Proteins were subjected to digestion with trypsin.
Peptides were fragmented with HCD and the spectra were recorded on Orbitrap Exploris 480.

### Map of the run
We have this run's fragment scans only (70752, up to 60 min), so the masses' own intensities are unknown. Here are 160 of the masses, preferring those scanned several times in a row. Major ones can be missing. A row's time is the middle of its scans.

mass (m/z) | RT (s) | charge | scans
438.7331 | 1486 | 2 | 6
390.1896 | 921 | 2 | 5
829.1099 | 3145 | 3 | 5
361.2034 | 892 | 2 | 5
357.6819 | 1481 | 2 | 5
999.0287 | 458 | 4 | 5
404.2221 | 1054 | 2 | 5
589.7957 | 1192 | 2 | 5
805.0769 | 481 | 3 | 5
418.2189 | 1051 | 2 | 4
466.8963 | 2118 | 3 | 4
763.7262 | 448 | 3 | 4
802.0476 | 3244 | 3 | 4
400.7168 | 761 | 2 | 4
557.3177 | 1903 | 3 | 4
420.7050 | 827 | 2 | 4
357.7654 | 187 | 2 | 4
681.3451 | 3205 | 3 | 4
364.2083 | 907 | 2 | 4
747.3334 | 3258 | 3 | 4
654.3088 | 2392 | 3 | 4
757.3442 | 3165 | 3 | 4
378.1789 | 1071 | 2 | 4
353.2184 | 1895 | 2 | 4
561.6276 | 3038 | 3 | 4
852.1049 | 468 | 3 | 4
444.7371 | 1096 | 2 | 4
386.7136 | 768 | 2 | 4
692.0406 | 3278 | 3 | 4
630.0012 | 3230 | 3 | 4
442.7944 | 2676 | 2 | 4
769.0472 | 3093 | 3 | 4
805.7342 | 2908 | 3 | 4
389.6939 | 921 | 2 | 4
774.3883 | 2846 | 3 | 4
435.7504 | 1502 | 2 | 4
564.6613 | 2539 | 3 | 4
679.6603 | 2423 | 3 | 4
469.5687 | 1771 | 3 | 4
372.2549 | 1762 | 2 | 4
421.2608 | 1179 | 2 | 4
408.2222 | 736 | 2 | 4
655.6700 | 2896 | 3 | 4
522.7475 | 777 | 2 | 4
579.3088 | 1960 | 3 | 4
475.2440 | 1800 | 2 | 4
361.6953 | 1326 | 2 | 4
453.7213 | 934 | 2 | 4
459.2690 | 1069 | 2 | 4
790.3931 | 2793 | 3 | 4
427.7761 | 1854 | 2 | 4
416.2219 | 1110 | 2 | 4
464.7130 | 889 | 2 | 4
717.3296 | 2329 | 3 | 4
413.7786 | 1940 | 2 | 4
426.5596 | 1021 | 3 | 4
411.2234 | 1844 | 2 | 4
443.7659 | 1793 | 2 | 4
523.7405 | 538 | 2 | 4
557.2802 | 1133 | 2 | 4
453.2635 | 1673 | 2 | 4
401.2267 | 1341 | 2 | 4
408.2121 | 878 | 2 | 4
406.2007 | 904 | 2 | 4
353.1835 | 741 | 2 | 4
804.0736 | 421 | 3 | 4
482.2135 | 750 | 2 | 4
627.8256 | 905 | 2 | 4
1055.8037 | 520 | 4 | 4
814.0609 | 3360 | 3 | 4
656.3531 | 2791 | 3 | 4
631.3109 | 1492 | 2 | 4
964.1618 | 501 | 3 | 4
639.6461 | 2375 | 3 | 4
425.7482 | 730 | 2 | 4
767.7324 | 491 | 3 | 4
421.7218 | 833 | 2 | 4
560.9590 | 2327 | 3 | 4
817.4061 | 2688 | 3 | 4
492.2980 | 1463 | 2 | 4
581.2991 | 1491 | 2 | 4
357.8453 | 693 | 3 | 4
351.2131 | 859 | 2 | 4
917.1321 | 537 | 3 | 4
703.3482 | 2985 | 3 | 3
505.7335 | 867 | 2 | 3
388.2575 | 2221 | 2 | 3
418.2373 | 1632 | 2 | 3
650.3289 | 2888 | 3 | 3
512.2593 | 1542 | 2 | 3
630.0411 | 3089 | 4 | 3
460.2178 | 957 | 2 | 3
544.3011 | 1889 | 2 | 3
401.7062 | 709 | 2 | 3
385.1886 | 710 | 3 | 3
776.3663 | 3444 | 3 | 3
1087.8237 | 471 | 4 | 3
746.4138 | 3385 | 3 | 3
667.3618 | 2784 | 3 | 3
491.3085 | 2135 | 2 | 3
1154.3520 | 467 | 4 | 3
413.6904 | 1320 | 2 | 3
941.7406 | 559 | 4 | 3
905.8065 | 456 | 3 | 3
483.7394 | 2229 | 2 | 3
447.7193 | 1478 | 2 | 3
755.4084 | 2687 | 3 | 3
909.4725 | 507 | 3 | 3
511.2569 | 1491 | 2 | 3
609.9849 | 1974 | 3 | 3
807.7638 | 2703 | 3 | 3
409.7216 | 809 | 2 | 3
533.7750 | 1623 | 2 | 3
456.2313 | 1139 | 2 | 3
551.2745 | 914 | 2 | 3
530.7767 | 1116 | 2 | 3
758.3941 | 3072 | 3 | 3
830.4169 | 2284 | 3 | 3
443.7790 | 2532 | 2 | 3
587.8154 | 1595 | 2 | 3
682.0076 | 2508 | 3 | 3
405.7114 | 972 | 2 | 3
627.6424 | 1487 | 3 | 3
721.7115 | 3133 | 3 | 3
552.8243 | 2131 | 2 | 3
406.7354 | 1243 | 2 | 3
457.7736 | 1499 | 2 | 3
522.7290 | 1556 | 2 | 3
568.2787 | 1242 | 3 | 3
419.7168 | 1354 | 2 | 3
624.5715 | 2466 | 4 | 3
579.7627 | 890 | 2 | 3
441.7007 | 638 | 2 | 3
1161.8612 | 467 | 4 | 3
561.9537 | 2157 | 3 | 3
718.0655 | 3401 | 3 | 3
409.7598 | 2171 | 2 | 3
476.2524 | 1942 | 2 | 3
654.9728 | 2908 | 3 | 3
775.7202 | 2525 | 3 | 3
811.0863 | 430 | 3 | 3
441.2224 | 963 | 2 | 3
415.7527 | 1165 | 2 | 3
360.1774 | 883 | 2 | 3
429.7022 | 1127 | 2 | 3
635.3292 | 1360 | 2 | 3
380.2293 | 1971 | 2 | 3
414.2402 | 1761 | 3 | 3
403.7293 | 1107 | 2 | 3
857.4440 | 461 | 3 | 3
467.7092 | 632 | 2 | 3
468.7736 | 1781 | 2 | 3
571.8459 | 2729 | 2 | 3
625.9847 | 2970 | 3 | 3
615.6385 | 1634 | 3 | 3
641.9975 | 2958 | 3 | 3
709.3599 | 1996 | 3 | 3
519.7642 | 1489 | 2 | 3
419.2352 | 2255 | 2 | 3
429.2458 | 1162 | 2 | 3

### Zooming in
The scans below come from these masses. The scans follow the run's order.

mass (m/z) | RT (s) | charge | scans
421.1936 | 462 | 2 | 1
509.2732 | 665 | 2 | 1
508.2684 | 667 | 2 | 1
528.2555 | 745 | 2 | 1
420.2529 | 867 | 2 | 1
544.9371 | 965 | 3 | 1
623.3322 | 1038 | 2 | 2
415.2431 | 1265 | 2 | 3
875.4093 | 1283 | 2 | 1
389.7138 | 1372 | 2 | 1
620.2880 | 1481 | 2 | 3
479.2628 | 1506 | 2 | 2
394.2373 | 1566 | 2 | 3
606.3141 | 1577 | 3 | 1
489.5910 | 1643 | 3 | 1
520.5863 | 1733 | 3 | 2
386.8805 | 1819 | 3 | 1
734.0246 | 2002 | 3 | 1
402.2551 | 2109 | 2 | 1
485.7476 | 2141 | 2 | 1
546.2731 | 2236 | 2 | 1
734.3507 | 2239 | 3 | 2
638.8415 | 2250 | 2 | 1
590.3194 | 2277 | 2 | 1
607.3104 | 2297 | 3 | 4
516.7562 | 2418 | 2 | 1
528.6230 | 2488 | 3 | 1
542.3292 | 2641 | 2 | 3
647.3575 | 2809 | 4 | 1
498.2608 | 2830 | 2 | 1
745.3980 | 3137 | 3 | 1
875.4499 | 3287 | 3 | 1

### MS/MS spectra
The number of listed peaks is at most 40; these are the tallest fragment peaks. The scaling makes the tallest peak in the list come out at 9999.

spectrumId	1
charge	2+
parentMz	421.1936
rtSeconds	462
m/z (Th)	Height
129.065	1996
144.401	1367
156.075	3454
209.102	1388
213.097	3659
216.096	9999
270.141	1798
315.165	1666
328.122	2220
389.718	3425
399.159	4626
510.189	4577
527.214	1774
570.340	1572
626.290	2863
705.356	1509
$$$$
Proposed peptide: TNVQADGH
Reliability: 0.99
Peaks accounted for: 216.10 b2+, 399.16 y4+, 510.19 y5-NH3+, 213.10 y2+, 156.08 y1+, 626.29 y6+, 328.12 y3+, 527.21 y5+, 315.17 b3+

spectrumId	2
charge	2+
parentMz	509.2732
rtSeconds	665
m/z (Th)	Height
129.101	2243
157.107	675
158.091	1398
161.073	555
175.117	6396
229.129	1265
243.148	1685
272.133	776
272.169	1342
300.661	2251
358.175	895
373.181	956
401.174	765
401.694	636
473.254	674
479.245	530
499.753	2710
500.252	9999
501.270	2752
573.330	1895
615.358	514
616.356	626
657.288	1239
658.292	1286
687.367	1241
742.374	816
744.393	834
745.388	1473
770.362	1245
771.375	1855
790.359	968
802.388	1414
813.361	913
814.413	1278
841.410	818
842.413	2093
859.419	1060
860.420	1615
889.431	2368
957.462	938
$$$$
Proposed peptide: RDEQGALAR picked at isotope +2
Reliability: 0.99
Peaks accounted for: 500.25 precursor-NH3++ isotope, 175.12 y1+, 499.75 precursor-NH3++, 842.41 b8+ isotope, 860.42 y8+ isotope, 158.09 y1-NH3+, 658.29 b6+ isotope, 229.13 y2-NH3+, 657.29 b6+, 859.42 y8+, 373.18 a3+, 744.39 y7+, 841.41 b8+, 272.13 b2+, 401.17 b3+, 157.11 y1-H2O+, 616.36 y6+ isotope, 615.36 y6+

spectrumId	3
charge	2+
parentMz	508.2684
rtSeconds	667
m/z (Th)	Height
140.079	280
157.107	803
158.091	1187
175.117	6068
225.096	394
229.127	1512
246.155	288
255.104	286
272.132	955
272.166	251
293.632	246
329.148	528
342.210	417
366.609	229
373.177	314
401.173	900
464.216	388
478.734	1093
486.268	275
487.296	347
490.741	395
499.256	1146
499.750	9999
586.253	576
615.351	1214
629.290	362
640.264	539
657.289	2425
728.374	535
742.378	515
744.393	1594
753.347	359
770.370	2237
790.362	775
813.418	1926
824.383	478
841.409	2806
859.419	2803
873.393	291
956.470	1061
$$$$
Proposed peptide: RDEQGALAR
Reliability: 0.99
Peaks accounted for: 499.75 precursor-NH3++, 175.12 y1+, 841.41 b8+, 859.42 y8+, 657.29 b6+, 770.37 b7+, 813.42 a8+, 744.39 y7+, 229.13 y2-NH3+, 615.35 y6+, 158.09 y1-NH3+, 499.26 precursor-H2O++, 272.13 b2+, 401.17 b3+, 157.11 y1-H2O+, 586.25 b5+, 640.26 b6-NH3+, 329.15 b6++, 742.38 a7+, 824.38 b8-NH3+, 342.21 y3-NH3+, 629.29 a6+, 753.35 b7-NH3+, 487.30 y5+, 373.18 a3+, 246.16 y2+, 255.10 b2-NH3+, 293.63 b5++

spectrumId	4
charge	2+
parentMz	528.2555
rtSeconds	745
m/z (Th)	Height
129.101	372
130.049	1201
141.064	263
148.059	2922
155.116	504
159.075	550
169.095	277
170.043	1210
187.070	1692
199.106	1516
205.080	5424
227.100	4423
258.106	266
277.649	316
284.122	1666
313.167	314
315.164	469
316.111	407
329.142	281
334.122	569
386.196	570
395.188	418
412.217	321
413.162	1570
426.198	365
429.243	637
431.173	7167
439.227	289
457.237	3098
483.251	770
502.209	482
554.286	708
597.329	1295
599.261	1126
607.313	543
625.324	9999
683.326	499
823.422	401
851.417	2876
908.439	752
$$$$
Proposed peptide: KADAAPAPEGE
Reliability: 0.99
Peaks accounted for: 625.32 b7+, 431.17 y4+, 205.08 y2+, 227.10 int PE, 457.24 b5+, 148.06 y1+, 851.42 b9+, 187.07 y2-H2O+, 284.12 int PEG, 413.16 y4-H2O+, 199.11 int PE-CO, 597.33 a7+, 130.05 y1-H2O+, 599.26 y6+, 908.44 b10+, 554.29 b6+, 429.24 a5+, 386.20 b4+, 334.12 y3+, 607.31 b7-H2O+, 502.21 y5+, 315.16 b3+, 395.19 int PAPE, 316.11 y3-H2O+, 823.42 a9+, 277.65 b6++, 313.17 b7++, 439.23 b5-H2O+, 329.14 int ADAA, 169.10 int AP, 258.11 int ADA

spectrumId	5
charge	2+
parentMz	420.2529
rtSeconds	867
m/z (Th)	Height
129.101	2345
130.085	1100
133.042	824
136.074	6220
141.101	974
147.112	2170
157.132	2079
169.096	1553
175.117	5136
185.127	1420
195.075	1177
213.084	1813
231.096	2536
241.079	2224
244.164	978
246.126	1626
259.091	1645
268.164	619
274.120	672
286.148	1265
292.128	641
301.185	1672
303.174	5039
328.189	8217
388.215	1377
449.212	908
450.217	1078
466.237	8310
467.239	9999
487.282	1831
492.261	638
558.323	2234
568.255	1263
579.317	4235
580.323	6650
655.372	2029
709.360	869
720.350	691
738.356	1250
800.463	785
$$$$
Proposed peptide: LAPAVSPGK
Reliability: 0.99
Peaks accounted for: 328.19 y7++, 129.10 y1-H2O+, 558.32 y6+, 147.11 y1+, 157.13 a2+, 655.37 y7+, 487.28 y5+, 301.19 y3+, 185.13 b2+, 388.22 y4+, 130.09 y1-NH3+, 268.16 int PAV

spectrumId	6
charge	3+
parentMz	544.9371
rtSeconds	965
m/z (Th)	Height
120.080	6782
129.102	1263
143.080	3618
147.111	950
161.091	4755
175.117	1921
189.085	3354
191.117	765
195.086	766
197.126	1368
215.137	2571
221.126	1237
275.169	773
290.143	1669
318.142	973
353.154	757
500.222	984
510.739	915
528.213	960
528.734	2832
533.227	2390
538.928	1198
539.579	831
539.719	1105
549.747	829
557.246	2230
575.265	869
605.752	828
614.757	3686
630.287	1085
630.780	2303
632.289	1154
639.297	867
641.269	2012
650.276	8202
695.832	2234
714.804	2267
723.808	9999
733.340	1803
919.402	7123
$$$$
Proposed peptide: ELLQEHHDNIEQK
Reliability: 0.99
Peaks accounted for: 215.14 a2+, 630.78 y10-NH3++, 695.83 y11++, 733.34 b6-NH3+, 129.10 y1-H2O+, 538.93 precursor-H2O+++, 630.29 y10-H2O++, 147.11 y1+, 510.74 y8++, 575.27 y9++, 639.30 y10++, 549.75 b9-H2O++, 275.17 y2+

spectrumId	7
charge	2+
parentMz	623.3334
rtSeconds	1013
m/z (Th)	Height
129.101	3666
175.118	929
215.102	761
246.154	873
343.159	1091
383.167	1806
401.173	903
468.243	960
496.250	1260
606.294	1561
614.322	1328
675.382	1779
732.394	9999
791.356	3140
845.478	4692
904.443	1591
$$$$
Proposed peptide: GGAGGTIGTTQVAR
Reliability: 0.90
Peaks accounted for: 732.39 y7+, 845.48 y8+, 383.17 b6-H2O+, 614.32 precursor-H2O++, 496.25 b7-H2O+, 175.12 y1+, 401.17 b6+, 246.15 y2+

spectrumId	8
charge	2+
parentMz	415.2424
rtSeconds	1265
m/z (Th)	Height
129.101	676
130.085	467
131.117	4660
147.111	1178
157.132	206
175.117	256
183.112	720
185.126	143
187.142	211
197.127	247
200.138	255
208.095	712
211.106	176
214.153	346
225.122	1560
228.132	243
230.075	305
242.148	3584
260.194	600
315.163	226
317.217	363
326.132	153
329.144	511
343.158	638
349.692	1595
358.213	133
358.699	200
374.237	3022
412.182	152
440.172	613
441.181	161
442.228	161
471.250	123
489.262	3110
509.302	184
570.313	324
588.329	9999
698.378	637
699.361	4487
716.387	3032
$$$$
Proposed peptide: LQVDGGLK
Reliability: 0.99
Peaks accounted for: 588.33 y6+, 699.36 y7-NH3+, 242.15 b2+, 489.26 y5+, 716.39 y7+, 374.24 y4+, 349.69 y7-H2O++, 225.12 b2-NH3+, 147.11 y1+, 129.10 y1-H2O+, 343.16 int QVD, 698.38 y7-H2O+, 260.19 y2+, 329.14 int VDGG, 130.09 y1-NH3+, 317.22 y3+, 214.15 a2+, 570.31 y6-H2O+, 230.08 int DGG, 200.14 int QV-CO, 228.13 int QV, 358.70 y7++, 471.25 y5-H2O+

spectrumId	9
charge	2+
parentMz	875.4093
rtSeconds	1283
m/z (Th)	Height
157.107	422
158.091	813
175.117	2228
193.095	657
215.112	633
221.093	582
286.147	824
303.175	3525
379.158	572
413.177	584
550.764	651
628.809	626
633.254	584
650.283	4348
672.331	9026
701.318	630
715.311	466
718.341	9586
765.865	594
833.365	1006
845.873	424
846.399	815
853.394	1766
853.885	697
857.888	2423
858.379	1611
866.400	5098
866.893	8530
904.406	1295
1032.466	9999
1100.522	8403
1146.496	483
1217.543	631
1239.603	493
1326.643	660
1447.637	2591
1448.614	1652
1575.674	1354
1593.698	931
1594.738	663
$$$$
Proposed peptide: GYGESRPVADNATEAGR
Reliability: 0.99
Peaks accounted for: 1032.47 b10+, 718.34 y7+, 672.33 y13++, 866.89 precursor-NH3++, 1100.52 y11+, 866.40 precursor-H2O++, 650.28 b6+, 303.18 y3+, 1447.64 b14+, 175.12 y1+, 904.41 y9+, 833.37 y8+, 286.15 y3-NH3+, 846.40 b8+, 158.09 y1-NH3+, 193.10 a2+, 550.76 y11++, 215.11 y2-NH3+, 1217.54 b12+, 701.32 y7-NH3+, 628.81 y12++, 633.25 b6-NH3+, 221.09 b2+, 1239.60 y12-NH3+, 1146.50 b11+, 715.31 b14-H2O++, 157.11 y1-H2O+

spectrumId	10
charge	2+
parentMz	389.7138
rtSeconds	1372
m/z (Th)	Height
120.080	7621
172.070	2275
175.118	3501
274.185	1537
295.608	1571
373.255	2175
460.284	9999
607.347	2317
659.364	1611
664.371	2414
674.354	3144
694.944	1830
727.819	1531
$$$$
Proposed peptide: NGFSVVR
Reliability: 0.99
Peaks accounted for: 460.28 y4+, 120.08 immonium F, 175.12 y1+, 664.37 y6+, 607.35 y5+, 172.07 b2+, 373.26 y3+, 274.19 y2+

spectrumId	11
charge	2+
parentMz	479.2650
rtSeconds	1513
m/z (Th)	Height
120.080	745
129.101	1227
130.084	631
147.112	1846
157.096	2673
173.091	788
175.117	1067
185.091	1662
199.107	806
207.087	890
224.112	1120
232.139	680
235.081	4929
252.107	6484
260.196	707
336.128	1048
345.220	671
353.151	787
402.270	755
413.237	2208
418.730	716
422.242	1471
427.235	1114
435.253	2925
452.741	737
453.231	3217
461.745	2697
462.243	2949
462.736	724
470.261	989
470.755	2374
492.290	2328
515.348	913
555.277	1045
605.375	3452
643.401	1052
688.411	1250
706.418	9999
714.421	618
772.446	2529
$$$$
Proposed peptide: NHTLFLGR
Reliability: 0.99
Peaks accounted for: 706.42 y6+, 252.11 b2+, 235.08 b2-NH3+, 605.38 y5+, 470.76 precursor-NH3++, 492.29 y4+, 413.24 y7-H2O++, 422.24 y7++, 688.41 y6-H2O+, 224.11 a2+, 175.12 y1+, 336.13 b3-NH3+, 470.26 precursor-H2O++, 353.15 b3+, 120.08 immonium F, 232.14 y2+, 345.22 y3+

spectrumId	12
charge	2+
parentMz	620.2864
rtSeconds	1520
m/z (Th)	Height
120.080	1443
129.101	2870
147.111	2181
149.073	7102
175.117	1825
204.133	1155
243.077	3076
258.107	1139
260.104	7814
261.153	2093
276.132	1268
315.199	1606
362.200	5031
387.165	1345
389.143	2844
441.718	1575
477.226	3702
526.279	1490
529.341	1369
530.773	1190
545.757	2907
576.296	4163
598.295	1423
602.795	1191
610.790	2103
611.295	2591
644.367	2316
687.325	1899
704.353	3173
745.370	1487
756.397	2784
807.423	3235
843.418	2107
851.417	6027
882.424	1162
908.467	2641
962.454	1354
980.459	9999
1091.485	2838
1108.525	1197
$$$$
Proposed peptide: MQEFQVDTGGK
Reliability: 0.99
Peaks accounted for: 980.46 y9+, 260.10 b2+, 851.42 y8+, 362.20 y4+, 576.30 y6+, 477.23 y5+, 704.35 y7+, 243.08 b2-NH3+, 545.76 y10-H2O++, 129.10 y1-H2O+, 389.14 b3+, 1091.49 y10-NH3+, 147.11 y1+, 261.15 y3+, 687.33 y7-NH3+, 120.08 immonium F, 962.45 y9-H2O+, 276.13 int FQ, 1108.53 y10+, 204.13 y2+, 258.11 int QE

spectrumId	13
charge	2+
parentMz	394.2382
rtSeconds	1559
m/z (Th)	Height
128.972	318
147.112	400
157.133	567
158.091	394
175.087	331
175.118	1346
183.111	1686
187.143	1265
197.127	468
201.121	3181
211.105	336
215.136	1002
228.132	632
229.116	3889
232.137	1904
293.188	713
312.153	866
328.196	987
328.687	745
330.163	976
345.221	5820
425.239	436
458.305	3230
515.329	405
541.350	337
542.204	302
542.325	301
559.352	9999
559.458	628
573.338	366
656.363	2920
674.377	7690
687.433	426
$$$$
Proposed peptide: LDTLIGR
Reliability: 0.80
Next best: LDTLLGR (confidence 0.05); IDTILGR (confidence 0.05); IDTLLGR (confidence 0.05)
Peaks accounted for (first sequence): 559.35 y5+, 674.38 y6+, 345.22 y3+, 229.12 b2+, 458.31 y4+, 201.12 a2+, 656.36 y6-H2O+, 232.14 y2+, 175.12 y1+, 187.14 int TL-CO, 215.14 int TL, 328.20 y3-NH3+, 330.16 b3+, 312.15 b3-H2O+, 328.69 y6-H2O++, 197.13 int TL-H2O, 425.24 b4-H2O+, 158.09 y1-NH3+, 211.11 b2-H2O+, 542.33 y5-NH3+

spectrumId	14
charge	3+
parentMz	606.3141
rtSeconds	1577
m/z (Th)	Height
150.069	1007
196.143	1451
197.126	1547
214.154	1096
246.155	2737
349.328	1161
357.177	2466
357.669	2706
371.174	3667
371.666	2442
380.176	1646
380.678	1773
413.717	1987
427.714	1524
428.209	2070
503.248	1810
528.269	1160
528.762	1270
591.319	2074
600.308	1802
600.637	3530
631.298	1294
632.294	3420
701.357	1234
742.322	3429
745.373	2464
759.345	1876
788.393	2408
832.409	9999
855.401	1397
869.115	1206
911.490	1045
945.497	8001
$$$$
Proposed peptide: QLHNEHILSLEQEAR
Reliability: 0.99
Peaks accounted for: 832.41 y7+, 945.50 y8+, 371.17 b6-H2O++, 600.64 precursor-NH3+++, 742.32 b6-NH3+, 632.29 y5+, 246.16 y2+, 745.37 y6+, 371.67 b6-NH3++, 788.39 y13++, 428.21 b7-NH3++, 759.35 b6+, 503.25 y4+, 600.31 precursor-H2O+++, 380.18 b6++, 427.71 b7-H2O++, 855.40 b7-NH3+, 528.27 b9-NH3++, 214.15 a2+

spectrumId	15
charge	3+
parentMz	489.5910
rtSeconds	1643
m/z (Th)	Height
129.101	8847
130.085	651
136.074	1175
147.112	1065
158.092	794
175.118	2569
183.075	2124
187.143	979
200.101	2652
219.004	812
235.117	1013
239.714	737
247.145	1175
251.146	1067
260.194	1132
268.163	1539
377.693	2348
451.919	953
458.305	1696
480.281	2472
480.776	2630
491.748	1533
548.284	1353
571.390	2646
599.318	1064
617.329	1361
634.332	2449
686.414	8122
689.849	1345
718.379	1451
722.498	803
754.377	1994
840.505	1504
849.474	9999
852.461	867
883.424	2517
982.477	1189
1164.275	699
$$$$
Proposed peptide: AQATLVEHELAER
Reliability: 0.99
Peaks accounted for: 200.10 b2+, 175.12 y1+, 883.42 y7+, 634.33 y11++, 377.69 y6++, 183.08 b2-NH3+, 754.38 y6+, 491.75 y8++, 617.33 y5+, 548.28 y9++, 689.85 y12-NH3++, 982.48 y8+, 599.32 y5-H2O+, 158.09 y1-NH3+

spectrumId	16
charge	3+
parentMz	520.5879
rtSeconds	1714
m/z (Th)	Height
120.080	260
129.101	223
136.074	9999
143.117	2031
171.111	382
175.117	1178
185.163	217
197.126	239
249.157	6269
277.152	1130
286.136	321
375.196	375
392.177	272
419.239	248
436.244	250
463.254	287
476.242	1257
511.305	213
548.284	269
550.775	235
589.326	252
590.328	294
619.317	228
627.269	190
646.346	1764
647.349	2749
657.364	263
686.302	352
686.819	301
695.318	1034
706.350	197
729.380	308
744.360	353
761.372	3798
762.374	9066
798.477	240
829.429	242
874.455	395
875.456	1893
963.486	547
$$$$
Proposed peptide: GLSSDHSLGSAEMLR
Reliability: 0.90
Peaks accounted for: 143.12 a2+, 175.12 y1+, 695.32 y13++, 963.49 y9+, 171.11 b2+, 548.28 y4+, 419.24 y3+, 550.78 y10++, 619.32 y5+, 706.35 y6+

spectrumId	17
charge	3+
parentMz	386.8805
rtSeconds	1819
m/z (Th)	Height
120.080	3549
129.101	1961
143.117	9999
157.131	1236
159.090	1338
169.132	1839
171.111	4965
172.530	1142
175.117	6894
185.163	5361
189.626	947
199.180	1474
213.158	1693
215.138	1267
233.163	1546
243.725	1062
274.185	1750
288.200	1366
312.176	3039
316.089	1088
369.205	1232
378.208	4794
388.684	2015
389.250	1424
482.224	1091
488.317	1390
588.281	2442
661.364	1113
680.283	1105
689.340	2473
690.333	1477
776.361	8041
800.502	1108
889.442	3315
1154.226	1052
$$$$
Proposed peptide: VAVLSTFEHR
Reliability: 0.99
Peaks accounted for: 143.12 a2+, 776.36 y6+, 175.12 y1+, 185.16 int VL-CO, 171.11 b2+, 120.08 immonium F, 889.44 y7+, 312.18 y2+, 588.28 y4+, 388.68 y6++, 213.16 int VL

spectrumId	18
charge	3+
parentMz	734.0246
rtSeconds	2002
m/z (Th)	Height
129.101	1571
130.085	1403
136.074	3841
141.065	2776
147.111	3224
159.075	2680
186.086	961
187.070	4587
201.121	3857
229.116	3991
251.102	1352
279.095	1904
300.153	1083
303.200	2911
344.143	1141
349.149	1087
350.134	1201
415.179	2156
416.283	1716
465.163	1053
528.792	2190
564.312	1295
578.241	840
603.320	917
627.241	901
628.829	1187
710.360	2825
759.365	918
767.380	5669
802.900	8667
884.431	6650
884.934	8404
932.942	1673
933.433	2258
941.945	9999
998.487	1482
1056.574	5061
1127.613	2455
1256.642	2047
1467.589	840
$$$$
Proposed peptide: ADIDYANYEAHTTYGVIGVK
Reliability: 0.90
Peaks accounted for: 941.95 y17-H2O++, 802.90 y15-H2O++, 884.93 y16-H2O++ isotope, 884.43 y16-H2O++, 767.38 y14-H2O++, 1056.57 y10-H2O+, 187.07 b2+, 229.12 int DI, 201.12 int DI-CO, 136.07 immonium Y, 147.11 y1+, 303.20 y3+, 710.36 y13-H2O++, 159.08 a2+, 1127.61 y11-H2O+, 528.79 y10-H2O++, 415.18 b4+, 1256.64 y12-H2O+, 279.10 int DY, 416.28 y4+, 129.10 y1-H2O+, 998.49 y18-H2O++, 130.09 y1-NH3+, 251.10 int DY-CO, 564.31 y11-H2O++, 350.13 int DYA, 628.83 y12-H2O++, 344.14 int DID, 349.15 int YAN, 300.15 b3+, 186.09 int AN, 578.24 b5+

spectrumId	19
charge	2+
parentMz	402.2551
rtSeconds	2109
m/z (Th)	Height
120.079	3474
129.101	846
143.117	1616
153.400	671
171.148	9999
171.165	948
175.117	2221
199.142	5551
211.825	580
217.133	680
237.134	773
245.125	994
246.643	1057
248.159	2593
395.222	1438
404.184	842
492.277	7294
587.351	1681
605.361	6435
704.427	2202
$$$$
Proposed peptide: VVLPFTK
Reliability: 0.99
Peaks accounted for: 171.15 a2+, 492.28 y4+, 605.36 y5+, 199.14 b2+, 120.08 immonium F, 248.16 y2+, 704.43 y6+, 587.35 y5-H2O+, 395.22 y3+, 246.64 y4++, 245.13 int PF, 129.10 y1-H2O+, 217.13 int PF-CO

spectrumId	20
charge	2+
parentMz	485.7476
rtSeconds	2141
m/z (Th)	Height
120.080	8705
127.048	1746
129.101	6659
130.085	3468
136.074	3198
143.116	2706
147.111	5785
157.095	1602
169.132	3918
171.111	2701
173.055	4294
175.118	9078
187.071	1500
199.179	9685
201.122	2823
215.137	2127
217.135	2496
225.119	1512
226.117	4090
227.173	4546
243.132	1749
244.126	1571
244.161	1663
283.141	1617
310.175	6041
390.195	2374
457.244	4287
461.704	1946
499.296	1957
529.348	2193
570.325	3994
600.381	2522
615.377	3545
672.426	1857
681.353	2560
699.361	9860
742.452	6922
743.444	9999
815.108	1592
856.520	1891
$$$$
Proposed peptide: DGVEIFYK
Reliability: 0.99
Peaks accounted for: 699.36 y5+, 120.08 immonium F, 129.10 y1-H2O+, 310.18 y2+, 147.11 y1+, 173.06 b2+, 457.24 y3+, 570.33 y4+, 130.09 y1-NH3+, 136.07 immonium Y, 681.35 y5-H2O+, 244.13 a3+

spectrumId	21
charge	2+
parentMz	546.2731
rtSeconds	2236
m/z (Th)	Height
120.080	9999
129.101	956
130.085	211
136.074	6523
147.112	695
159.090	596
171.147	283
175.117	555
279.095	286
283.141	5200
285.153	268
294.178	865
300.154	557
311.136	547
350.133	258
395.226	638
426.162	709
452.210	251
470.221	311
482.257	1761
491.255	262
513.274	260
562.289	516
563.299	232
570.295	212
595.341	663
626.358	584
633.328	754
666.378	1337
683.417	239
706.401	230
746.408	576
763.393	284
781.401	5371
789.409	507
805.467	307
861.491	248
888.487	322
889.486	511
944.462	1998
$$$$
Proposed peptide: FYDAISTFK
Reliability: 0.99
Peaks accounted for: 120.08 immonium F, 136.07 immonium Y, 781.40 y7+, 283.14 a2+, 944.46 y8+, 482.26 y4+, 666.38 y6+, 129.10 y1-H2O+, 294.18 y2+, 426.16 b3+, 147.11 y1+, 595.34 y5+, 395.23 y3+, 300.15 int DAI, 311.14 b2+, 279.10 int YD, 763.39 y7-H2O+, 350.13 int YDA, 130.09 y1-NH3+

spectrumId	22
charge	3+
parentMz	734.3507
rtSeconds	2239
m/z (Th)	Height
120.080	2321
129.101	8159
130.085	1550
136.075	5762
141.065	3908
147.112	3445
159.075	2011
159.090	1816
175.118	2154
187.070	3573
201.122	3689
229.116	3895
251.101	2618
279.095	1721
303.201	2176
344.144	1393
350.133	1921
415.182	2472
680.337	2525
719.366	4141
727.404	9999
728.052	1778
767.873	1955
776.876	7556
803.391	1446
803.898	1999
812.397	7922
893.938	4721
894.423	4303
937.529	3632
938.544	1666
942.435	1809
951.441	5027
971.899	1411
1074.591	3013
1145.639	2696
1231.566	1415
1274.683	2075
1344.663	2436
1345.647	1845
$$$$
Against scan 18, the neutral mass is about 0.98 Da heavier. Recurring here: scan 18's b2+, b4+, y1+ and y3+.
Proposed peptide: ADIDYAN[Deamidated]YEAHTTYGVIGVK
Reliability: 0.98
Peaks accounted for: 129.10 y1-H2O+, 812.40 y15++, 776.88 y14++, 136.08 immonium Y, 951.44 y17++, 893.94 y16++, 719.37 y13++, 229.12 int DI, 201.12 int DI-CO, 937.53 y9+, 187.07 b2+, 147.11 y1+, 1074.59 y10+, 1145.64 y11+, 251.10 int DY-CO, 415.18 b4+, 303.20 y3+, 1274.68 y12+, 159.08 a2+, 803.90 y15-NH3++, 767.87 y14-H2O++, 350.13 int DYA, 942.44 y17-H2O++, 279.10 int DY, 130.09 y1-NH3+, 803.39 y15-H2O++, 344.14 int DID

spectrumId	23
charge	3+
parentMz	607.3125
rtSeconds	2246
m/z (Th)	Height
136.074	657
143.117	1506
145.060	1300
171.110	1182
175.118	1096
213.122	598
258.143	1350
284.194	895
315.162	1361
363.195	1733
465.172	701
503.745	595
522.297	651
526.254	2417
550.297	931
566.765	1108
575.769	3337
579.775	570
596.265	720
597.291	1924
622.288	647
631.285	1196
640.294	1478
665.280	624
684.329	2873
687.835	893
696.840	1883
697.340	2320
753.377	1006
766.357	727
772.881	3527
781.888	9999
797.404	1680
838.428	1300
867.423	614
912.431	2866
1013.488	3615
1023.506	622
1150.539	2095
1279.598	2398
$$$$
Proposed peptide: SGIGLIEHTDLSAYSTR
Reliability: 0.99
Peaks accounted for: 781.89 y14++, 1013.49 y9+, 772.88 b15++, 575.77 y10++, 684.33 y6+, 912.43 y8+, 526.25 y4+, 1279.60 y11+, 697.34 y12++ isotope, 1150.54 y10+, 597.29 y5+, 696.84 y12++, 363.20 y3+, 797.40 y7+, 143.12 int GI-CO, 640.29 y11++, 315.16 b4+, 258.14 b3+, 145.06 b2+, 838.43 y15++, 631.29 y11-H2O++, 171.11 int GI, 566.77 y10-H2O++, 175.12 y1+, 753.38 y13++, 284.19 int IGL, 687.84 y12-H2O++, 136.07 immonium Y, 1023.51 b10+

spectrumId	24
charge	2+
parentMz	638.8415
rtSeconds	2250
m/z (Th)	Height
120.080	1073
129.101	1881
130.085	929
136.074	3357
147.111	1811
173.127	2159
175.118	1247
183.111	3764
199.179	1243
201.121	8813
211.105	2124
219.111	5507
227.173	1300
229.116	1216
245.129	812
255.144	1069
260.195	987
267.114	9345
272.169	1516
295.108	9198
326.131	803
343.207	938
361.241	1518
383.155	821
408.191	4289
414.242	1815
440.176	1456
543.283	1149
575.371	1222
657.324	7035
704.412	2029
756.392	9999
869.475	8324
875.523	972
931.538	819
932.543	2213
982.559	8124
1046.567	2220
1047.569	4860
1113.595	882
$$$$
Proposed peptide: YMLLVNEAAPR
Reliability: 0.99
Peaks accounted for: 756.39 y7+, 267.11 a2+, 295.11 b2+, 869.48 y8+, 982.56 y9+, 657.32 y6+, 408.19 b3+, 136.07 immonium Y, 414.24 y4+, 272.17 y2+, 227.17 int LL, 175.12 y1+, 199.18 int LL-CO, 543.28 y5+, 255.14 y2-NH3+, 343.21 y3+, 1113.60 y10+, 245.13 int ML

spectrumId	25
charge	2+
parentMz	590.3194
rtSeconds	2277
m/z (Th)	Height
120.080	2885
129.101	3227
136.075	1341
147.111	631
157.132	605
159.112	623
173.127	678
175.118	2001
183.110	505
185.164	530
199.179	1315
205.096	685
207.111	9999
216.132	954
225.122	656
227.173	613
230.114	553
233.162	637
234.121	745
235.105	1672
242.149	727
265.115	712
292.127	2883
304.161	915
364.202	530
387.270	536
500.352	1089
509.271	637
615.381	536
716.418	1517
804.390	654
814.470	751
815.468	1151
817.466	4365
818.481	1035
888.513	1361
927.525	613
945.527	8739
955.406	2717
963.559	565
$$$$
Proposed peptide: SFGATTDLLVR
Reliability: 0.99
Peaks accounted for: 207.11 a2+, 945.53 y9+, 817.47 y7+, 120.08 immonium F, 292.13 b3+, 175.12 y1+, 235.11 b2+, 716.42 y6+, 888.51 y8+, 199.18 int LL-CO, 500.35 y4+, 205.10 int FG, 227.17 int LL, 927.53 y9-H2O+, 387.27 y3+, 615.38 y5+

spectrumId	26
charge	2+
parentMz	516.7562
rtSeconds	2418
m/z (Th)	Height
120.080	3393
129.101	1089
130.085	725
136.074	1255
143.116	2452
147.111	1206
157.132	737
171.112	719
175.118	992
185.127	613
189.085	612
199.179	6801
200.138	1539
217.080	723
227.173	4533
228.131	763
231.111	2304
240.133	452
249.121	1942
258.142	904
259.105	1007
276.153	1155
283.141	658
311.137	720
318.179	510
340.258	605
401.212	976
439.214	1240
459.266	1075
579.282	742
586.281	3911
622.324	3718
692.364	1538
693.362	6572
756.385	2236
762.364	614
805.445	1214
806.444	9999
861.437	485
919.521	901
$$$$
Proposed peptide: EFGIFYEK
Reliability: 0.99
Peaks accounted for: 586.28 y4+, 120.08 immonium F, 756.39 y6+, 249.12 a2+, 136.07 immonium Y, 439.21 y3+, 147.11 y1+, 276.15 y2+, 129.10 y1-H2O+, 259.11 b2-H2O+, 258.14 y2-H2O+, 130.09 y1-NH3+, 318.18 int FGI

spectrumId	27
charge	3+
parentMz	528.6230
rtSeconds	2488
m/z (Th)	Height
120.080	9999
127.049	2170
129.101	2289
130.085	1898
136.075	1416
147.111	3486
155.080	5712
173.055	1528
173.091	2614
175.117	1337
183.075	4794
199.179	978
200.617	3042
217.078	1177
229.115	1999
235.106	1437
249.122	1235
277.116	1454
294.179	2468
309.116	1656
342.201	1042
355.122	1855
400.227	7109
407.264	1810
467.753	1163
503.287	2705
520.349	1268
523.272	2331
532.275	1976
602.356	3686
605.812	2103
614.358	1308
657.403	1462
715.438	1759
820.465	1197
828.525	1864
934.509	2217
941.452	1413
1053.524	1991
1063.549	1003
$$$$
Proposed peptide: DGLTIHGYLTLPAGR
Reliability: 0.90
Peaks accounted for: 400.23 y4+, 200.62 y4++, 1053.52 b10-H2O+, 173.06 b2+, 136.08 immonium Y, 175.12 y1+, 614.36 y6+

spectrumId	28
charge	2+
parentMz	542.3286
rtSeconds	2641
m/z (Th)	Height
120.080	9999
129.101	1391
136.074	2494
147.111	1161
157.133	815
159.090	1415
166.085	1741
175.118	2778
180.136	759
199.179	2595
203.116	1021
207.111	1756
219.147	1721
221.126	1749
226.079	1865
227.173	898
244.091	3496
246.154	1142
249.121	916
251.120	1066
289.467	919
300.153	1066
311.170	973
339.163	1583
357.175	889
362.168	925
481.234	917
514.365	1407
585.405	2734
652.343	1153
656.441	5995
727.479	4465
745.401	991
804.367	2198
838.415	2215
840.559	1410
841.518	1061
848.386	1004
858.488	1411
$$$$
Proposed peptide: ENLAAAILIR
Reliability: 0.99
Peaks accounted for: 656.44 y6+, 727.48 y7+, 244.09 b2+, 175.12 y1+, 585.41 y5+, 226.08 b2-H2O+, 339.16 b3-H2O+, 840.56 y8+, 514.37 y4+, 481.23 b5-H2O+, 357.18 b3+

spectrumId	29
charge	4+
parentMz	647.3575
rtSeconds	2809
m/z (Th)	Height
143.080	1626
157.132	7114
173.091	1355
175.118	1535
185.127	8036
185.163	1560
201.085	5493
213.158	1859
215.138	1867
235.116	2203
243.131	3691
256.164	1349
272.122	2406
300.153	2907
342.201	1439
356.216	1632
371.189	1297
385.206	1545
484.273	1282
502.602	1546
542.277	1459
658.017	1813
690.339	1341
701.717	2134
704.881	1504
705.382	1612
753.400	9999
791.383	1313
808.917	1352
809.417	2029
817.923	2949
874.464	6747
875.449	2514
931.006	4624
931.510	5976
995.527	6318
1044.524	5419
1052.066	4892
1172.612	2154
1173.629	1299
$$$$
Proposed peptide: LAAEVLEIIEPHVKPGVTTGELDR
Reliability: 0.99
Peaks accounted for: 753.40 y14++, 185.13 b2+, 157.13 a2+, 874.46 y16++, 995.53 y18++, 931.51 y17++ isotope, 201.09 int AE, 1044.52 y10+, 1052.07 y19++, 931.01 y17++, 243.13 int LE, 817.92 y15++, 300.15 int AEV, 272.12 int AAE, 235.12 int PH, 1172.61 y11+, 701.72 y19+++, 809.42 y15-NH3++, 215.14 int LE-CO, 213.16 int VL, 356.22 int LEI, 143.08 int AA, 705.38 y13++ isotope, 185.16 int VL-CO, 502.60 y14+++, 385.21 b4+, 175.12 y1+, 704.88 y13++, 342.20 int EVL, 173.09 int AE-CO, 808.92 y15-H2O++, 256.16 b3+, 690.34 y6+, 791.38 y7+, 371.19 int AAEV, 484.27 b5+

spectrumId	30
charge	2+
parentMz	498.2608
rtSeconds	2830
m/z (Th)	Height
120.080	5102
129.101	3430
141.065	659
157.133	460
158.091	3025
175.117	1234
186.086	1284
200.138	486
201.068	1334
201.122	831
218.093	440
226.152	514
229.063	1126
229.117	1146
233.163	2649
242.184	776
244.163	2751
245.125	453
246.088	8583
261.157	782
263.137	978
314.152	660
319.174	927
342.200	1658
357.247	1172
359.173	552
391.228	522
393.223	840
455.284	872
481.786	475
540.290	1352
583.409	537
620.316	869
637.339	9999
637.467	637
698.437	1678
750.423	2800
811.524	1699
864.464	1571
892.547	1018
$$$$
Proposed peptide: MNLPFFAR
Reliability: 0.99
Peaks accounted for: 637.34 y5+, 246.09 b2+, 120.08 immonium F, 158.09 y1-NH3+, 750.42 y6+, 864.46 y7+, 540.29 y4+, 175.12 y1+, 229.06 b2-NH3+, 319.17 y5++, 620.32 y5-NH3+, 393.22 y3+, 359.17 b3+, 245.13 int PF, 218.09 a2+

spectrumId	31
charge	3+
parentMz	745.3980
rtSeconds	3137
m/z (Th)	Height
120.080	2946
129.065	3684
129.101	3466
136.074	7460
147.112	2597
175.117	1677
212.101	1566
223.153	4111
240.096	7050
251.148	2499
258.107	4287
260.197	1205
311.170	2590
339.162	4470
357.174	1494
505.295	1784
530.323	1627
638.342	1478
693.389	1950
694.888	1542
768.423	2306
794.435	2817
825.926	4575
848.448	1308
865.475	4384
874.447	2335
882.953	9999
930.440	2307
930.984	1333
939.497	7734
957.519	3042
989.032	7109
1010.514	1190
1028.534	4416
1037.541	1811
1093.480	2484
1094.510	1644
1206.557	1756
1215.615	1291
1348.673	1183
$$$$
Proposed peptide: EQVLNDFLDRGETIISGSIK
Reliability: 0.90
Peaks accounted for: 882.95 y16++, 939.50 y17++, 989.03 y18++, 240.10 b2-H2O+, 825.93 y15++, 339.16 b3-H2O+, 258.11 b2+, 129.10 y1-H2O+, 120.08 immonium F, 147.11 y1+, 874.45 y16-NH3++, 768.42 y14++, 694.89 y13++, 357.17 b3+, 638.34 y12++, 930.98 y17-NH3++, 260.20 y2+

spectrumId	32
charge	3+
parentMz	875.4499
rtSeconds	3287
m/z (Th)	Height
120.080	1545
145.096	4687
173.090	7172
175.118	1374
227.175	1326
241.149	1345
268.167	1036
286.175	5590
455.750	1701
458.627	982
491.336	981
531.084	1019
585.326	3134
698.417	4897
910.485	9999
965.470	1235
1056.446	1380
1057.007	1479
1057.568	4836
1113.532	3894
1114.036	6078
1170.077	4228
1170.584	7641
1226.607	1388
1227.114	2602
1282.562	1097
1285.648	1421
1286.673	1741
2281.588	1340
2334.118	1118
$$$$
Proposed peptide: TAILNNLEFDHADIFPDLPAIER
Reliability: 0.90
Peaks accounted for: 910.49 y8+, 1170.58 y20++ isotope, 173.09 b2+, 1114.04 y19++ isotope, 286.18 b3+, 698.42 y6+, 1057.57 y9+, 145.10 a2+, 1170.08 y20++, 1113.53 y19++, 585.33 y5+, 1227.11 y21++ isotope, 455.75 y8++, 120.08 immonium F, 1285.65 y11+, 1226.61 y21++, 175.12 y1+, 227.18 int IL, 268.17 b3-H2O+

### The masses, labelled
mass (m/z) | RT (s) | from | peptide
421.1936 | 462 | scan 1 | TNVQADGH
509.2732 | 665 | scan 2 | RDEQGALAR picked at isotope +2
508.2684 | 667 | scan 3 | RDEQGALAR
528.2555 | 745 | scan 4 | KADAAPAPEGE
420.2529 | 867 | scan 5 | LAPAVSPGK
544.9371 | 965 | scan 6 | ELLQEHHDNIEQK
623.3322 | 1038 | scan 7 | GGAGGTIGTTQVAR
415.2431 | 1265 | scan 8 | LQVDGGLK
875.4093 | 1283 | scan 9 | GYGESRPVADNATEAGR
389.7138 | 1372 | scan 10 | NGFSVVR
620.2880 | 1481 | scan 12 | MQEFQVDTGGK
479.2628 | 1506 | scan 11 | NHTLFLGR
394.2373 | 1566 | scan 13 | LDTLIGR (I or L uncertain)
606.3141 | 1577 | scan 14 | QLHNEHILSLEQEAR
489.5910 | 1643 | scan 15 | AQATLVEHELAER
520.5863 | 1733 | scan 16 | GLSSDHSLGSAEMLR
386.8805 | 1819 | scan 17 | VAVLSTFEHR
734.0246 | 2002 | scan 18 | ADIDYANYEAHTTYGVIGVK
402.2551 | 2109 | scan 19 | VVLPFTK
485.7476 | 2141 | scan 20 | DGVEIFYK
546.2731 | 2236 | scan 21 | FYDAISTFK
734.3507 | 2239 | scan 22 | ADIDYAN[Deamidated]YEAHTTYGVIGVK
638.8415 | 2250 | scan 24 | YMLLVNEAAPR
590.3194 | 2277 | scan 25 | SFGATTDLLVR
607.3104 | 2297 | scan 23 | SGIGLIEHTDLSAYSTR
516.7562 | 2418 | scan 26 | EFGIFYEK
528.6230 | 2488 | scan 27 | DGLTIHGYLTLPAGR
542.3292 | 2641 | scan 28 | ENLAAAILIR
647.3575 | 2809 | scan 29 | LAAEVLEIIEPHVKPGVTTGELDR
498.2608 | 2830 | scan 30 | MNLPFFAR
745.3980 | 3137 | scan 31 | EQVLNDFLDRGETIISGSIK
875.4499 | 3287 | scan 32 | TAILNNLEFDHADIFPDLPAIER